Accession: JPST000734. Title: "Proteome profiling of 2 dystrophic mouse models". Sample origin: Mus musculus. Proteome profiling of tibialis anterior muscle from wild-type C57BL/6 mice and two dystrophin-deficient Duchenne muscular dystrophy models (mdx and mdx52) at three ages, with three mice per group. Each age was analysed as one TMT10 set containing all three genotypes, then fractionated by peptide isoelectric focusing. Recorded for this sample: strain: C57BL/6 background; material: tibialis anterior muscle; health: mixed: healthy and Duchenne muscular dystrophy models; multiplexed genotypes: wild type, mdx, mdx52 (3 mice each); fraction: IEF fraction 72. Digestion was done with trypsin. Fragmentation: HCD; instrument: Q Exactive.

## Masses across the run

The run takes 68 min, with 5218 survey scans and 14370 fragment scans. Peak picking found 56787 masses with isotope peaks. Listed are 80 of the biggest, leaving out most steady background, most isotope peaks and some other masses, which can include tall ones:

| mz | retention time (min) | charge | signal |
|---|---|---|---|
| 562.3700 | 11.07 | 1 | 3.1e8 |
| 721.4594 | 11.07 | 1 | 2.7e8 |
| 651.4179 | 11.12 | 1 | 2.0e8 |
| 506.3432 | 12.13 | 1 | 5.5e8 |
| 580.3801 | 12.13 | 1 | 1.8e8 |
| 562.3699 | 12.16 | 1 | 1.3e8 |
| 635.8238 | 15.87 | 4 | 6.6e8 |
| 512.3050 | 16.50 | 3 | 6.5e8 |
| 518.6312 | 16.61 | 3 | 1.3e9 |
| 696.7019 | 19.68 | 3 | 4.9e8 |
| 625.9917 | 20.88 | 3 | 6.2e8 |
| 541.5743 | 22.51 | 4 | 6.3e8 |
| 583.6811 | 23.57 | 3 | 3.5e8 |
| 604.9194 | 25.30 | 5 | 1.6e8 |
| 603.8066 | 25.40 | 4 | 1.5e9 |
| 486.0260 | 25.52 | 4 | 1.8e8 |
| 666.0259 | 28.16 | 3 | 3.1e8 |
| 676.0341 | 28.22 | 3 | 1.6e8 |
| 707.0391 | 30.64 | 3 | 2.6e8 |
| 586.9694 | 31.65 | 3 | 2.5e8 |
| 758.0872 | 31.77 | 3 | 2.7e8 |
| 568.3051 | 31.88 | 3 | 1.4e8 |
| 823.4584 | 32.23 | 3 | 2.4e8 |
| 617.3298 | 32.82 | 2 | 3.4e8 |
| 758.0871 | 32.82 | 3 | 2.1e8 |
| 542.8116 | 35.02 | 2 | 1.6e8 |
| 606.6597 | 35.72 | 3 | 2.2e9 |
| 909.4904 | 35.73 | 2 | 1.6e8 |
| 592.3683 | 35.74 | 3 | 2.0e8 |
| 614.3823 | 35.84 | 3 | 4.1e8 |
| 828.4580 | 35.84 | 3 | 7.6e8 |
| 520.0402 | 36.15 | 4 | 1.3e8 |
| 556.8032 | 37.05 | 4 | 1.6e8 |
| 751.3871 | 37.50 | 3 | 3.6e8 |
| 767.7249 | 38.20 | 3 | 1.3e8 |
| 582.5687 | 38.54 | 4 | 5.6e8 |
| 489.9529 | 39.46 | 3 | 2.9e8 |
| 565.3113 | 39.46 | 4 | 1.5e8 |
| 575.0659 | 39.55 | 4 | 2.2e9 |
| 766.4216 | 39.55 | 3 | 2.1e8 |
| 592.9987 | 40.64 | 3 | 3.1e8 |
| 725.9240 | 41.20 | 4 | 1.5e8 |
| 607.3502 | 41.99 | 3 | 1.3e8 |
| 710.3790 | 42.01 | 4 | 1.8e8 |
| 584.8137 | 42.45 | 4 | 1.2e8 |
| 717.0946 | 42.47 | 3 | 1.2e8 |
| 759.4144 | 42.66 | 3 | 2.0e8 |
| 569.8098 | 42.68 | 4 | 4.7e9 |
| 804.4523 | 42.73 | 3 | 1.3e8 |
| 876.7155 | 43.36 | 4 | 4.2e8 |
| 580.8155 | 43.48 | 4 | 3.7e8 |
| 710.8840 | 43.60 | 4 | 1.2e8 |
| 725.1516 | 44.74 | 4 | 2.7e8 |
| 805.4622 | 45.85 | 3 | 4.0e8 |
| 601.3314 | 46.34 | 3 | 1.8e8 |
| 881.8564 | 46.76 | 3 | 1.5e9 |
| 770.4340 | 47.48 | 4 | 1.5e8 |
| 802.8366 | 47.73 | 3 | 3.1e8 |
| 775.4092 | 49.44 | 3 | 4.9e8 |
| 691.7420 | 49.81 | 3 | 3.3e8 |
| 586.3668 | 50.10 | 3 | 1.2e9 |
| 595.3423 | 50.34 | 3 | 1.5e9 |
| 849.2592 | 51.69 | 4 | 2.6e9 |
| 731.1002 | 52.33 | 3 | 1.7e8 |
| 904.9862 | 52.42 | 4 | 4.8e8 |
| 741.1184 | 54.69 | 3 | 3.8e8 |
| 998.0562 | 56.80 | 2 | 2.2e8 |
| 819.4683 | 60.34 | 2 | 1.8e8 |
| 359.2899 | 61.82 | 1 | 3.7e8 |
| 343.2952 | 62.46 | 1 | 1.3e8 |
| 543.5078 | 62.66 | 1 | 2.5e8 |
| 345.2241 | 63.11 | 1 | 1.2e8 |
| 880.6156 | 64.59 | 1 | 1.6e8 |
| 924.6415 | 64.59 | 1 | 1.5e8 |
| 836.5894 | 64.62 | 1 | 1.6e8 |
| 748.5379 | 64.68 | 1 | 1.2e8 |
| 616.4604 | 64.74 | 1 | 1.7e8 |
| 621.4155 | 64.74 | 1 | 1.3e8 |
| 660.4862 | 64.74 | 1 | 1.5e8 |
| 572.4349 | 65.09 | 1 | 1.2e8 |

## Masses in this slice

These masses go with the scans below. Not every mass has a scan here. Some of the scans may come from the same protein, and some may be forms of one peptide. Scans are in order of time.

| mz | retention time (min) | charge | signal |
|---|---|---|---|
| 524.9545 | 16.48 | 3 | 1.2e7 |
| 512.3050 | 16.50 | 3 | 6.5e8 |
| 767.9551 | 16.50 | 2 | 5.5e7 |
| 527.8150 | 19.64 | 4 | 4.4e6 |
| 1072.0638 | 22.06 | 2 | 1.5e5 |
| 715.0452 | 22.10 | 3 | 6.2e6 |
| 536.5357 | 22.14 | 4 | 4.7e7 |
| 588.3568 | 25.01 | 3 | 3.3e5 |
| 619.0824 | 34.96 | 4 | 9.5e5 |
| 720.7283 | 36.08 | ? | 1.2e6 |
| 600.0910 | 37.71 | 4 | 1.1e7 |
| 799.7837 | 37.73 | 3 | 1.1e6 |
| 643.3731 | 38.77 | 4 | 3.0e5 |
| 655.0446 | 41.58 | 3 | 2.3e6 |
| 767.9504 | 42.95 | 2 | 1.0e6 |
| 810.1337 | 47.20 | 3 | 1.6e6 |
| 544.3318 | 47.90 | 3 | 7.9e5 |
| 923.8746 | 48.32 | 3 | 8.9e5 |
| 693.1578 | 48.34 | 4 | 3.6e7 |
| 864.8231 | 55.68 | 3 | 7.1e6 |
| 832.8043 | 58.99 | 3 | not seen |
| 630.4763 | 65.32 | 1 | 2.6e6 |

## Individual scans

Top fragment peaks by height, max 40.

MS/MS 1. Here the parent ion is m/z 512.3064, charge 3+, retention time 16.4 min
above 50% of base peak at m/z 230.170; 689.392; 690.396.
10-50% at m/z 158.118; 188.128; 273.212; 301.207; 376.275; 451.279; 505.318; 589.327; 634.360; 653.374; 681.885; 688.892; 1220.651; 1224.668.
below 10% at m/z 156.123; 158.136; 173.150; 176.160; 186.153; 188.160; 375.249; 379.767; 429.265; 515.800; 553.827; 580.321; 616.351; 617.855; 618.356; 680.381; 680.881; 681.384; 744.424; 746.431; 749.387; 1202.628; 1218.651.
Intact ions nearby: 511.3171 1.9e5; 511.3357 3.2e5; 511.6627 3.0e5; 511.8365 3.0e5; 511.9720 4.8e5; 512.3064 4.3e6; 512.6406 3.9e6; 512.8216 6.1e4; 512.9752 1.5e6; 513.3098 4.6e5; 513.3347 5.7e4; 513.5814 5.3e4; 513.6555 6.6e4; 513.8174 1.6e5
Interpreted peaks:
| m/z | ion |
|---|---|
| 376.275 | y1 |
| 505.318 | y2 |
| 634.360 | y3 |
| 749.387 | y4 |
| 553.827 | y5++ |
| 617.855 | y6++ |
| 301.207 | b1 |
| 429.265 | b2 |
| 451.279 | b4++ |
| 515.800 | b5++ |
| 580.321 | b6++ |
| 616.351 | y3-H2O |
| 273.212 | a1 |
| 230.170 | whole tag |
| 618.356 | y6++ isotope |
Top hit: (+229.16)-AQK(+229.16)DEEK(+229.16)
Confidence in the match: 0.99

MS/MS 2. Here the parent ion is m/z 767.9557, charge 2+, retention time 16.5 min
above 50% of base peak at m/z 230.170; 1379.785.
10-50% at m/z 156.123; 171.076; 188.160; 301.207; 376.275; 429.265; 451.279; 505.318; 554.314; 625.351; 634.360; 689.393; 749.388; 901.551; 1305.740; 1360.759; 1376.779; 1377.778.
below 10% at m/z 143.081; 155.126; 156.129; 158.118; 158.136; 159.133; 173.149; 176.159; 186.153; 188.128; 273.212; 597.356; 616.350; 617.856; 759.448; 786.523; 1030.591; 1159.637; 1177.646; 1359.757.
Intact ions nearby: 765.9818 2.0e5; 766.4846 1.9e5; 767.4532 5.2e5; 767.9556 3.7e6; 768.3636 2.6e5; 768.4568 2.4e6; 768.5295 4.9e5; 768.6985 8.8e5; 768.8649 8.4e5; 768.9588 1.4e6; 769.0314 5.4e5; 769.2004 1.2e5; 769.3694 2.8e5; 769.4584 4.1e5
Same neutral mass as scan 1, at another charge and at about the same time. Shared peaks include that scan's b1, b2, b4++, y1, y2, y3, y4 and y6++.
Interpreted peaks:
| m/z | ion |
|---|---|
| 376.275 | y1 |
| 505.318 | y2 |
| 634.360 | y3 |
| 749.388 | y4 |
| 617.856 | y6++ |
| 301.207 | b1 |
| 429.265 | b2 |
| 786.523 | b3 |
| 901.551 | b4 |
| 451.279 | b4++ |
| 1030.591 | b5 |
| 1159.637 | b6 |
| 616.350 | y3-H2O |
| 273.212 | a1 |
| 759.448 | parent-NH3++ |
| 230.170 | whole tag |
Top hit: (+229.16)-AQK(+229.16)DEEK(+229.16)
Confidence in the match: 0.99

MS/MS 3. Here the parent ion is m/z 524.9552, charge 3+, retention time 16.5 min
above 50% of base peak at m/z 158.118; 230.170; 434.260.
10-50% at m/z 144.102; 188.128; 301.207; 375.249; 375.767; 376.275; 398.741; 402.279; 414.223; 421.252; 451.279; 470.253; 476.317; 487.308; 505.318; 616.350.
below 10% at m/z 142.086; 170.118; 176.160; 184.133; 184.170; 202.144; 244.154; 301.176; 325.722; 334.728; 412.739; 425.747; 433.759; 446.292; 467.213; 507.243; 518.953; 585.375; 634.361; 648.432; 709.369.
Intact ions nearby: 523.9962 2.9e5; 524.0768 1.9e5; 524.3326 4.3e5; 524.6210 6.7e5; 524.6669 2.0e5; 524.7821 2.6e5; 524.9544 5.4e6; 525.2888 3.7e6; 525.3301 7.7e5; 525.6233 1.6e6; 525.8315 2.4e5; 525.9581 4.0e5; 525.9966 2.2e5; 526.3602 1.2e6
Interpreted peaks: none made
Top hit: unidentified

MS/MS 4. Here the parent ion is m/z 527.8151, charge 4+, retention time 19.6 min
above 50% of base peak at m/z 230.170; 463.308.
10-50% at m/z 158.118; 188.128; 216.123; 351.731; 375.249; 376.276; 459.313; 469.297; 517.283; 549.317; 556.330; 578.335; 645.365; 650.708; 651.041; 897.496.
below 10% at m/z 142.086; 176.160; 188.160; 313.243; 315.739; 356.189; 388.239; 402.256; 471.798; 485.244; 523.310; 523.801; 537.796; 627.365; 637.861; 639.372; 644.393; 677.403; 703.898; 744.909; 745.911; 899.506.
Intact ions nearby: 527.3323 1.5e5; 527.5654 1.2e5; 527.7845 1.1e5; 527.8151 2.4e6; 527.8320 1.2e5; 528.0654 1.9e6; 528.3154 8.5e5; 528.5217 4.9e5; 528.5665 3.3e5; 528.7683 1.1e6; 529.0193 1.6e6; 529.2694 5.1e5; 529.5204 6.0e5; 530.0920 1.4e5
Interpreted peaks:
| m/z | ion |
|---|---|
| 376.276 | y1 |
| 463.308 | y2 |
| 578.335 | y3 |
| 677.403 | y4 |
| 639.372 | y7++ |
| 703.898 | y8++ |
| 351.731 | b2++ |
| 537.796 | b5++ |
| 549.317 | b8+++ |
| 523.310 | parent-H2O++++ |
| 230.170 | whole tag |
Top hit: (+229.16)-K(+229.16)DENEK(+229.16)VDSK(+229.16)
Confidence in the match: 0.99

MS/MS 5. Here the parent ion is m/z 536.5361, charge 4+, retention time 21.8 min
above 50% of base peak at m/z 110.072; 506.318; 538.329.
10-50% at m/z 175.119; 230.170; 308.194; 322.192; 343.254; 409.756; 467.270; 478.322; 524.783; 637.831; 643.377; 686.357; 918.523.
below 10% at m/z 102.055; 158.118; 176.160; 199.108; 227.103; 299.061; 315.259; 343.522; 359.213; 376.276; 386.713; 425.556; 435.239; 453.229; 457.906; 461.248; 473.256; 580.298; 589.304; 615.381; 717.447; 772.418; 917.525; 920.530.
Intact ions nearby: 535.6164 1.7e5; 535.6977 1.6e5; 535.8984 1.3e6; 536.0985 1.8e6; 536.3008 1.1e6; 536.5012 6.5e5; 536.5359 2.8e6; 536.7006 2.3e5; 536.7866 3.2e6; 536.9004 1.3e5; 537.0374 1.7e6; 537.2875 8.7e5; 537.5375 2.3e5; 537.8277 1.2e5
Interpreted peaks:
| m/z | ion |
|---|---|
| 175.119 | y1 |
| 461.248 | y4 |
| 409.756 | y5++ |
| 467.270 | y6++ |
| 524.783 | y7++ |
| 589.304 | y8++ |
| 637.831 | y9++ |
| 425.556 | y9+++ |
| 686.357 | y10++ |
| 457.906 | y10+++ |
| 343.254 | b1 |
| 506.318 | b2 |
| 643.377 | b3 |
| 322.192 | b3++ |
| 772.418 | b4 |
| 386.713 | b4++ |
| 435.239 | b5++ |
| 580.298 | y8-H2O++ |
| 315.259 | a1 |
| 478.322 | a2 |
| 615.381 | a3 |
| 199.108 | internal EP-CO |
| 227.103 | internal EP |
| 102.055 | imm. E |
| 110.072 | imm. H |
| 230.170 | whole tag |
Top hit: (+229.16)-LYHEPPEDDK(+229.16)ASQR
Confidence in the match: 0.99

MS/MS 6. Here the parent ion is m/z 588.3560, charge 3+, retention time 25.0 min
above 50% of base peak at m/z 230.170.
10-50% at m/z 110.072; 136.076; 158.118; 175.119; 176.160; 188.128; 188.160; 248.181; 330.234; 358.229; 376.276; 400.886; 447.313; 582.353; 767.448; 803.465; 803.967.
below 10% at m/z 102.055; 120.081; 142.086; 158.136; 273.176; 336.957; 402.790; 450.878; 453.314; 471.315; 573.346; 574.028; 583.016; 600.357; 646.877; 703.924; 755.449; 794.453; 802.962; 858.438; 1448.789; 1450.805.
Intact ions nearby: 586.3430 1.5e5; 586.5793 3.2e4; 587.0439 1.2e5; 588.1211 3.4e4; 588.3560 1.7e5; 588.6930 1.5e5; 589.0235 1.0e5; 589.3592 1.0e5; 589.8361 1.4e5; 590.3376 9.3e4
Interpreted peaks:
| m/z | ion |
|---|---|
| 376.276 | y1 |
| 447.313 | y2 |
| 402.790 | y3++ |
| 453.314 | y4++ |
| 582.353 | y6++ |
| 646.877 | y7++ |
| 358.229 | b1 |
| 471.315 | b2 |
| 600.357 | b3 |
| 858.438 | b5 |
| 573.346 | y6-H2O++ |
| 330.234 | a1 |
| 102.055 | imm. E |
| 230.170 | whole tag |
Top hit: (+229.16)-QLEEETK(+229.16)AK(+229.16)
Confidence in the match: 0.99

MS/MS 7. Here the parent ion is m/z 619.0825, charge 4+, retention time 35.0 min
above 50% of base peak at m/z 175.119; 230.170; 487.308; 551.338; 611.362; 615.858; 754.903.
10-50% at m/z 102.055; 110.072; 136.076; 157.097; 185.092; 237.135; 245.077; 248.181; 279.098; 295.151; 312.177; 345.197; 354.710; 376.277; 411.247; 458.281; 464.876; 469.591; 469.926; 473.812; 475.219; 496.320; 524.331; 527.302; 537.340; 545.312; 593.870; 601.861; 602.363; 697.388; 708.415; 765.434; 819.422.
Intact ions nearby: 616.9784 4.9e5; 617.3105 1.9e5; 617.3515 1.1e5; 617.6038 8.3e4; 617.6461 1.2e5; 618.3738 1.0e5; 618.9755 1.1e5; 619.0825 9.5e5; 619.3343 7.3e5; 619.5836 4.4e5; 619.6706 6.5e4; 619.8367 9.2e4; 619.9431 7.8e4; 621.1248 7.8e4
Interpreted peaks:
| m/z | ion |
|---|---|
| 175.119 | y1 |
| 312.177 | y2 |
| 411.247 | y3 |
| 524.331 | y4 |
| 611.362 | y5 |
| 708.415 | y6 |
| 354.710 | y6++ |
| 765.434 | y7 |
| 487.308 | b4++ |
| 551.338 | b5++ |
| 615.858 | b6++ |
| 697.388 | b7++ |
| 754.903 | b8++ |
| 819.422 | b9++ |
| 295.151 | y2-NH3 |
| 157.097 | internal PS-CO |
| 185.092 | internal PS |
| 237.135 | internal VH |
| 245.077 | internal DE |
| 279.098 | internal YD |
| 102.055 | imm. E |
| 110.072 | imm. H |
| 136.076 | imm. Y |
| 230.170 | whole tag |
Top hit: (+229.16)-WISK(+229.16)QEYDEAGPSIVHR
Confidence in the match: 0.90

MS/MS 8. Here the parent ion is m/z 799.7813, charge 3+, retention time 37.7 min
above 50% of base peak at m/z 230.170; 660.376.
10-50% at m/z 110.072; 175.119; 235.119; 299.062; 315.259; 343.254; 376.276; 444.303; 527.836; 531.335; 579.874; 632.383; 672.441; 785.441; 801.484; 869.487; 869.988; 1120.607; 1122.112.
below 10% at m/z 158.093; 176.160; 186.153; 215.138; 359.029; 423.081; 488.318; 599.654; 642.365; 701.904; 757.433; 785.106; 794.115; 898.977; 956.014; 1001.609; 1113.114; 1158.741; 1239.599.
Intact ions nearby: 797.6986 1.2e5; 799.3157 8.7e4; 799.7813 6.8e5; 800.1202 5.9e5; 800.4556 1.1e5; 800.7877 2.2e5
Interpreted peaks:
| m/z | ion |
|---|---|
| 175.119 | y1 |
| 488.318 | y4 |
| 672.441 | y6 |
| 801.484 | y7 |
| 1158.741 | y8 |
| 579.874 | y8++ |
| 701.904 | y10++ |
| 869.487 | y13++ |
| 343.254 | b1 |
| 444.303 | b2 |
| 531.335 | b3 |
| 660.376 | b4 |
| 757.433 | b5 |
| 1239.599 | b9 |
| 898.977 | b12++ |
| 158.093 | y1-NH3 |
| 642.365 | b4-H2O |
| 315.259 | a1 |
| 632.383 | a4 |
| 794.115 | parent-NH3+++ |
| 215.138 | internal TI |
| 235.119 | internal PH |
| 110.072 | imm. H |
| 230.170 | whole tag |
Top hit: (+229.16)-LTSEPHTEDK(+229.16)EALVTIR
Confidence in the match: 0.90

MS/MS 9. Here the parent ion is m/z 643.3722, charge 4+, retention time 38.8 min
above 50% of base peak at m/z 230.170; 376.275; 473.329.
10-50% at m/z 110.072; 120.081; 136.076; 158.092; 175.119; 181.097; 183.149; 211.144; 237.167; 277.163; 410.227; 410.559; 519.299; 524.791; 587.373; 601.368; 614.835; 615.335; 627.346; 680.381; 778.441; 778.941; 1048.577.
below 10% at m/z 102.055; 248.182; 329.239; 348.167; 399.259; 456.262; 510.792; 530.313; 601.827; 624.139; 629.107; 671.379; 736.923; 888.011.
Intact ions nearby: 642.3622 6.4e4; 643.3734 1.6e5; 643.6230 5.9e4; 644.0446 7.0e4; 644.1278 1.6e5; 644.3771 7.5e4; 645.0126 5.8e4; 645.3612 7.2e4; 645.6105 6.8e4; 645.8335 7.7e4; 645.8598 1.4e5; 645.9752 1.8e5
Interpreted peaks:
| m/z | ion |
|---|---|
| 376.275 | y1 |
| 473.329 | y2 |
| 237.167 | y2++ |
| 587.373 | y3 |
| 399.259 | y5++ |
| 456.262 | b6++ |
| 1048.577 | b7 |
| 524.791 | b7++ |
| 680.381 | b10++ |
| 736.923 | b11++ |
| 614.835 | b9-H2O++ |
| 615.335 | b9-NH3++ |
| 671.379 | b10-H2O++ |
| 778.441 | b12-H2O++ |
| 778.941 | b12-NH3++ |
| 183.149 | internal PL-CO |
| 211.144 | internal PL |
| 102.055 | imm. E |
| 110.072 | imm. H |
| 230.170 | whole tag |
Top hit: (+229.16)-RVAPEEHPTLLTEAPLNPK(+229.16)
Confidence in the match: 0.90

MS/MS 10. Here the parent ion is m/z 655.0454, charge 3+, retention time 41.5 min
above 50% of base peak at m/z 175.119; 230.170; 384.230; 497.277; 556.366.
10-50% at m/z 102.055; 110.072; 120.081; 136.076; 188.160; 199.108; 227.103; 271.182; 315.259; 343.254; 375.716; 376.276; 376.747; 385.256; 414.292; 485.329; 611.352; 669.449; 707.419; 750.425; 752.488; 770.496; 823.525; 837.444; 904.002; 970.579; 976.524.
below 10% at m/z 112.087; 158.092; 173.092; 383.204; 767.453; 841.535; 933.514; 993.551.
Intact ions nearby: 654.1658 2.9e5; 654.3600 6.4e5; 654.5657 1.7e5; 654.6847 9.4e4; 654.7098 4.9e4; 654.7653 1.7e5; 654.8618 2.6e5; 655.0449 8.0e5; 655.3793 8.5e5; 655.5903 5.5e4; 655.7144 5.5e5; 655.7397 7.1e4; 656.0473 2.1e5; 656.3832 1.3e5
Interpreted peaks:
| m/z | ion |
|---|---|
| 175.119 | y1 |
| 385.256 | y3 |
| 271.182 | y4++ |
| 767.453 | y6 |
| 384.230 | y6++ |
| 993.551 | y8 |
| 497.277 | y8++ |
| 343.254 | b1 |
| 414.292 | b2 |
| 485.329 | b3 |
| 556.366 | b4 |
| 669.449 | b5 |
| 770.496 | b6 |
| 841.535 | b7 |
| 970.579 | b8 |
| 158.092 | y1-NH3 |
| 750.425 | y6-NH3 |
| 375.716 | y6-NH3++ |
| 976.524 | y8-NH3 |
| 752.488 | b6-H2O |
| 823.525 | b7-H2O |
| 315.259 | a1 |
| 173.092 | internal TA |
| 199.108 | internal EP-CO |
| 227.103 | internal EP |
| 383.204 | internal PER |
| 102.055 | imm. E |
| 112.087 | imm. R-NH3 |
| 230.170 | whole tag |
Top hit: (+229.16)-LAAALTAEPEPERPLR
Confidence in the match: 0.99

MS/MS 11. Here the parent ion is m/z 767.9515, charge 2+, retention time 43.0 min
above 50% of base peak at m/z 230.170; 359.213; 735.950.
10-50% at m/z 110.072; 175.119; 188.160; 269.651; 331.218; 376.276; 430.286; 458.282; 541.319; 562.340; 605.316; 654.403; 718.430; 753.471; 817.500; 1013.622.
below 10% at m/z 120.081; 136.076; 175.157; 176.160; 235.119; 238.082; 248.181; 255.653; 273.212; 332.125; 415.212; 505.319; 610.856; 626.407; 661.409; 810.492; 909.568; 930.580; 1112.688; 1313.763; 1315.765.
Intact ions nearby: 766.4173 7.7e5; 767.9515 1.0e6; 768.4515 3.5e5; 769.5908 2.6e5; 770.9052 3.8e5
Interpreted peaks:
| m/z | ion |
|---|---|
| 376.276 | y1 |
| 505.319 | y2 |
| 562.340 | y3 |
| 661.409 | y4 |
| 718.430 | y5 |
| 817.500 | y6 |
| 930.580 | y7 |
| 359.213 | b1 |
| 458.282 | b2 |
| 605.316 | b3 |
| 1013.622 | y8-CH4SO |
| 1112.688 | y9-CH4SO |
| 541.319 | b3-CH4SO |
| 654.403 | b4-CH4SO |
| 753.471 | b5-CH4SO |
| 810.492 | b6-CH4SO |
| 909.568 | b7-CH4SO |
| 331.218 | a1 |
| 430.286 | a2 |
| 735.950 | parent-CH4SO++ |
| 230.170 | whole tag |
Top hit: (+229.16)-EVM(+15.99)IVGVGEK(+229.16)
Confidence in the match: 0.99

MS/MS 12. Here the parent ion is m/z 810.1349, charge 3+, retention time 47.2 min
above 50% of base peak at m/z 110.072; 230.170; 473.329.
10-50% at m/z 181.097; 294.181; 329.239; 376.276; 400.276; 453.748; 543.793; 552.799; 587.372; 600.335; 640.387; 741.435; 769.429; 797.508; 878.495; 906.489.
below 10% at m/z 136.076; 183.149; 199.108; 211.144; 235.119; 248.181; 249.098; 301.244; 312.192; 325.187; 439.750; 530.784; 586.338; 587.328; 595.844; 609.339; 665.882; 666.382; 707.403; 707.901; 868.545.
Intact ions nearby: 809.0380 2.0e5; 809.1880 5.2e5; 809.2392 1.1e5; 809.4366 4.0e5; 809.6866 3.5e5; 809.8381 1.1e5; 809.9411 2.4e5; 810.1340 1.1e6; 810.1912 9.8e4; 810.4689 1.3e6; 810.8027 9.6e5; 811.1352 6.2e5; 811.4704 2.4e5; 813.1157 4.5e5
Compared with scan 9, the neutral mass is about 142.08 Da lighter. The peaks in common include scan 9's y1, y2 and y3. Moved by the same mass, divided by the ion's charge: scan 9's b7 to 906.489 (b6 here), b7++ to 453.748 (b6++ here), b10++ to 609.339 (b9++ here), b11++ to 665.882 (b10++ here).
Interpreted peaks:
| m/z | ion |
|---|---|
| 376.276 | y1 |
| 473.329 | y2 |
| 587.372 | y3 |
| 797.508 | y5 |
| 868.545 | y6 |
| 329.239 | b1 |
| 400.276 | b2 |
| 640.387 | b4 |
| 769.429 | b5 |
| 906.489 | b6 |
| 453.748 | b6++ |
| 552.799 | b8++ |
| 609.339 | b9++ |
| 665.882 | b10++ |
| 543.793 | b8-H2O++ |
| 600.335 | b9-H2O++ |
| 707.403 | b11-H2O++ |
| 301.244 | a1 |
| 741.435 | a5 |
| 878.495 | a6 |
| 181.097 | internal PT-H2O |
| 183.149 | internal PL-CO |
| 199.108 | internal PT |
| 211.144 | internal PL |
| 235.119 | internal HP |
| 294.181 | internal PTL-H2O |
| 312.192 | internal PTL |
| 325.187 | internal PLN |
| 110.072 | imm. H |
| 230.170 | whole tag |
| 666.382 | b10++ isotope |
| 707.901 | b11-H2O++ isotope |
Top hit: (+229.16)-VAPE(+14.02)EHPTLLTEAPLNPK(+229.16)
Confidence in the match: 0.85

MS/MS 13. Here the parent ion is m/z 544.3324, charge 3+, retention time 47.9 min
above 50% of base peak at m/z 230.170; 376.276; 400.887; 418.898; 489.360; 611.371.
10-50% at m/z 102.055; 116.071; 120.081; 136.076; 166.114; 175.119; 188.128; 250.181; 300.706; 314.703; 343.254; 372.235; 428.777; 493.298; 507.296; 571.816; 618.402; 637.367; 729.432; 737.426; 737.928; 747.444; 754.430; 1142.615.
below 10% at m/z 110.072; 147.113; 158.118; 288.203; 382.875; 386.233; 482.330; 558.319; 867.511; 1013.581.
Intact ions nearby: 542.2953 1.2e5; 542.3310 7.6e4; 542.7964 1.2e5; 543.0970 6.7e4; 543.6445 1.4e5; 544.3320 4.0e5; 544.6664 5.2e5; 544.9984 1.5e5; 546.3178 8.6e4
Interpreted peaks:
| m/z | ion |
|---|---|
| 376.276 | y1 |
| 489.360 | y2 |
| 618.402 | y3 |
| 747.444 | y4 |
| 343.254 | b1 |
| 250.181 | b2++ |
| 314.703 | b3++ |
| 386.233 | b4++ |
| 1013.581 | b6 |
| 507.296 | b6++ |
| 1142.615 | b7 |
| 571.816 | b7++ |
| 729.432 | y4-H2O |
| 482.330 | b2-NH3 |
| 611.371 | b3-NH3 |
| 754.430 | b4-NH3 |
| 867.511 | b5-NH3 |
| 102.055 | imm. E |
| 230.170 | whole tag |
Top hit: (+229.16)-LREE(+14.02)IEELK(+229.16)
Confidence in the match: 0.90

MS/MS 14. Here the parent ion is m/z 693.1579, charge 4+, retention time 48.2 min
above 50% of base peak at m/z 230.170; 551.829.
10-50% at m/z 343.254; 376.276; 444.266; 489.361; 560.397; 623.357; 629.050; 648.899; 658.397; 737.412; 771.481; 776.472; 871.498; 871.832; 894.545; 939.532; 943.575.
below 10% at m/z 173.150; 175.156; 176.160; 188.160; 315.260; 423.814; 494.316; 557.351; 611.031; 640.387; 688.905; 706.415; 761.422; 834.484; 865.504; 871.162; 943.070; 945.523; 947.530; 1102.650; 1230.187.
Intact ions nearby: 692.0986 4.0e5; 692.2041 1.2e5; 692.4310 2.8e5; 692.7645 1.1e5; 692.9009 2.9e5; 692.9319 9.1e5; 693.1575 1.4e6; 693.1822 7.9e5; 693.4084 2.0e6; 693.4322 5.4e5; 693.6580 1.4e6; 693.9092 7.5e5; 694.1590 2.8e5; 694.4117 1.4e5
Interpreted peaks:
| m/z | ion |
|---|---|
| 376.276 | y1 |
| 489.361 | y2 |
| 560.397 | y3 |
| 776.472 | y5 |
| 939.532 | y6 |
| 648.899 | y7++ |
| 706.415 | y8++ |
| 834.484 | y10++ |
| 343.254 | b1 |
| 494.316 | b5++ |
| 1102.650 | b6 |
| 551.829 | b6++ |
| 623.357 | b7++ |
| 737.412 | b9++ |
| 611.031 | b10+++ |
| 640.387 | y7-NH3++ |
| 315.260 | a1 |
| 688.905 | parent-NH3++++ |
| 230.170 | whole tag |
Top hit: (+229.16)-LK(+229.16)GTEDE(+14.02)LDK(+229.16)YSEALK(+229.16)
Confidence in the match: 0.90

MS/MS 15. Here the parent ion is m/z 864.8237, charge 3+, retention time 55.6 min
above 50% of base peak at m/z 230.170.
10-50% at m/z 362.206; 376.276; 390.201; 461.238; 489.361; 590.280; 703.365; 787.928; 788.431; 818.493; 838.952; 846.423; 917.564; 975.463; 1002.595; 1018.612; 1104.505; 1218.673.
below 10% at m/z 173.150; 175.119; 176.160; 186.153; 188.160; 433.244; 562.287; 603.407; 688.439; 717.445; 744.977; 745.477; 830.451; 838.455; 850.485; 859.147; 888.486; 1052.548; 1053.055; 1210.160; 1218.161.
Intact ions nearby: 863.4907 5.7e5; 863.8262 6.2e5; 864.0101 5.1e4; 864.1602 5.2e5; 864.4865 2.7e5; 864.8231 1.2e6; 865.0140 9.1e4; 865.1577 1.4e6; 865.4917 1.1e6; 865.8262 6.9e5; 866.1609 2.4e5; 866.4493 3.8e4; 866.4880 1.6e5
Interpreted peaks:
| m/z | ion |
|---|---|
| 376.276 | y1 |
| 489.361 | y2 |
| 603.407 | y3 |
| 717.445 | y4 |
| 818.493 | y5 |
| 917.564 | y6 |
| 1018.612 | y7 |
| 688.439 | y8++ |
| 744.977 | y9++ |
| 390.201 | b1 |
| 461.238 | b2 |
| 590.280 | b3 |
| 703.365 | b4 |
| 846.423 | b5 |
| 975.463 | b6 |
| 1104.505 | b7 |
| 787.928 | b9++ |
| 838.455 | b10++ |
| 1052.548 | b14++ |
| 362.206 | a1 |
| 433.244 | a2 |
| 562.287 | a3 |
| 859.147 | parent-NH3+++ |
| 230.170 | whole tag |
| 745.477 | y9++ isotope |
| 788.431 | b9++ isotope |
| 838.952 | b10++ isotope |
| 1053.055 | b14++ isotope |
Top hit: (+229.16)-C(+57.02)AELE(+14.02)EELK(+229.16)TVTNNLK(+229.16)
Confidence in the match: 0.90

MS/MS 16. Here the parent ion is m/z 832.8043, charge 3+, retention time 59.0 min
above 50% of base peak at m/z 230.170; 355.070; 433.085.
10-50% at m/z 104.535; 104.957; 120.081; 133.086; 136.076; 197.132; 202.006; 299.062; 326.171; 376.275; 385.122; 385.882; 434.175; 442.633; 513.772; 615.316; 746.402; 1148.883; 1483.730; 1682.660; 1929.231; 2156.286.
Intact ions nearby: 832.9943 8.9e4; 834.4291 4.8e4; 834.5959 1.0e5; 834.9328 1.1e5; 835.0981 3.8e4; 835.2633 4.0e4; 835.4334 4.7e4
Interpreted peaks: none made
Top hit: no peptide assigned

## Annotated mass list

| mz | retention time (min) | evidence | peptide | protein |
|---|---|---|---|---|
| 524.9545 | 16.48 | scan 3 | no label | - |
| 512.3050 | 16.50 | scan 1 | (+229.16)-AQK(+229.16)DEEK(+229.16) | Tpm1 |
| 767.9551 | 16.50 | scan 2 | (+229.16)-AQK(+229.16)DEEK(+229.16) | Tpm1 |
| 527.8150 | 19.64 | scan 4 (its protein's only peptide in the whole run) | (+229.16)-K(+229.16)DENEK(+229.16)VDSK(+229.16) | Mospd2 (rests on one peptide) |
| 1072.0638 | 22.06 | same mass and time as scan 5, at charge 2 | (+229.16)-LYHEPPEDDK(+229.16)ASQR | Casq1 |
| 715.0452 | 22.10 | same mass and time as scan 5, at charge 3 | (+229.16)-LYHEPPEDDK(+229.16)ASQR | Casq1 |
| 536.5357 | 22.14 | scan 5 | (+229.16)-LYHEPPEDDK(+229.16)ASQR | Casq1 |
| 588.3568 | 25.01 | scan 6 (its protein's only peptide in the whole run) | (+229.16)-QLEEETK(+229.16)AK(+229.16) | Myh8 (rests on one peptide) |
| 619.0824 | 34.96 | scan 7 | (+229.16)-WISK(+229.16)QEYDEAGPSIVHR | Acta2 (or a close relative) |
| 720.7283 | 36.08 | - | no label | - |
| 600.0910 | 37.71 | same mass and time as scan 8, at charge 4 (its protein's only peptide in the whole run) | (+229.16)-LTSEPHTEDK(+229.16)EALVTIR | Atxn10 (rests on one peptide) |
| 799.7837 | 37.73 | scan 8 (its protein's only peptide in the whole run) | (+229.16)-LTSEPHTEDK(+229.16)EALVTIR | Atxn10 (rests on one peptide) |
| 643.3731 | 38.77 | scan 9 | (+229.16)-RVAPEEHPTLLTEAPLNPK(+229.16) | Acta2 (or a close relative) |
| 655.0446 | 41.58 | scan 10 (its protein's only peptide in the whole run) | (+229.16)-LAAALTAEPEPERPLR | Mocs3 (rests on one peptide) |
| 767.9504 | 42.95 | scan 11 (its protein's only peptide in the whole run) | (+229.16)-EVM(+15.99)IVGVGEK(+229.16) | Atp5f1c (rests on one peptide) |
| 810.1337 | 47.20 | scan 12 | (+229.16)-VAPE(+14.02)EHPTLLTEAPLNPK(+229.16) | Acta2 (or a close relative) |
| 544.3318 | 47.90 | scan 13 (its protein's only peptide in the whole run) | (+229.16)-LREE(+14.02)IEELK(+229.16) | Uso1 (rests on one peptide) |
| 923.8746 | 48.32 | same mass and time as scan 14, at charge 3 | (+229.16)-LK(+229.16)GTEDE(+14.02)LDK(+229.16)YSEALK(+229.16) | Tpm1 (or a close relative) |
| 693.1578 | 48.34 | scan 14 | (+229.16)-LK(+229.16)GTEDE(+14.02)LDK(+229.16)YSEALK(+229.16) | Tpm1 (or a close relative) |
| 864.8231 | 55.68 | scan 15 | (+229.16)-C(+57.02)AELE(+14.02)EELK(+229.16)TVTNNLK(+229.16) | Tpm1 |
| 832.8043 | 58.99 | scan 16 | no label | - |
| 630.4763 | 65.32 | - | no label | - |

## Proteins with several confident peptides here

- Scans 1, 2, 14 and 15: 3 peptides of Tropomyosin alpha-1 chain (Tpm1, P58771). These scans cover residues 50-65, 134-140 and 190-205 of its 284 residues. 1 of the peptides could also come from a close relative.
- Scans 7, 9 and 12: 3 peptides of Actin, aortic smooth muscle (Acta2, P62737). These scans cover residues 97-115 and 358-374 of its 377 residues. Each could also come from a close relative.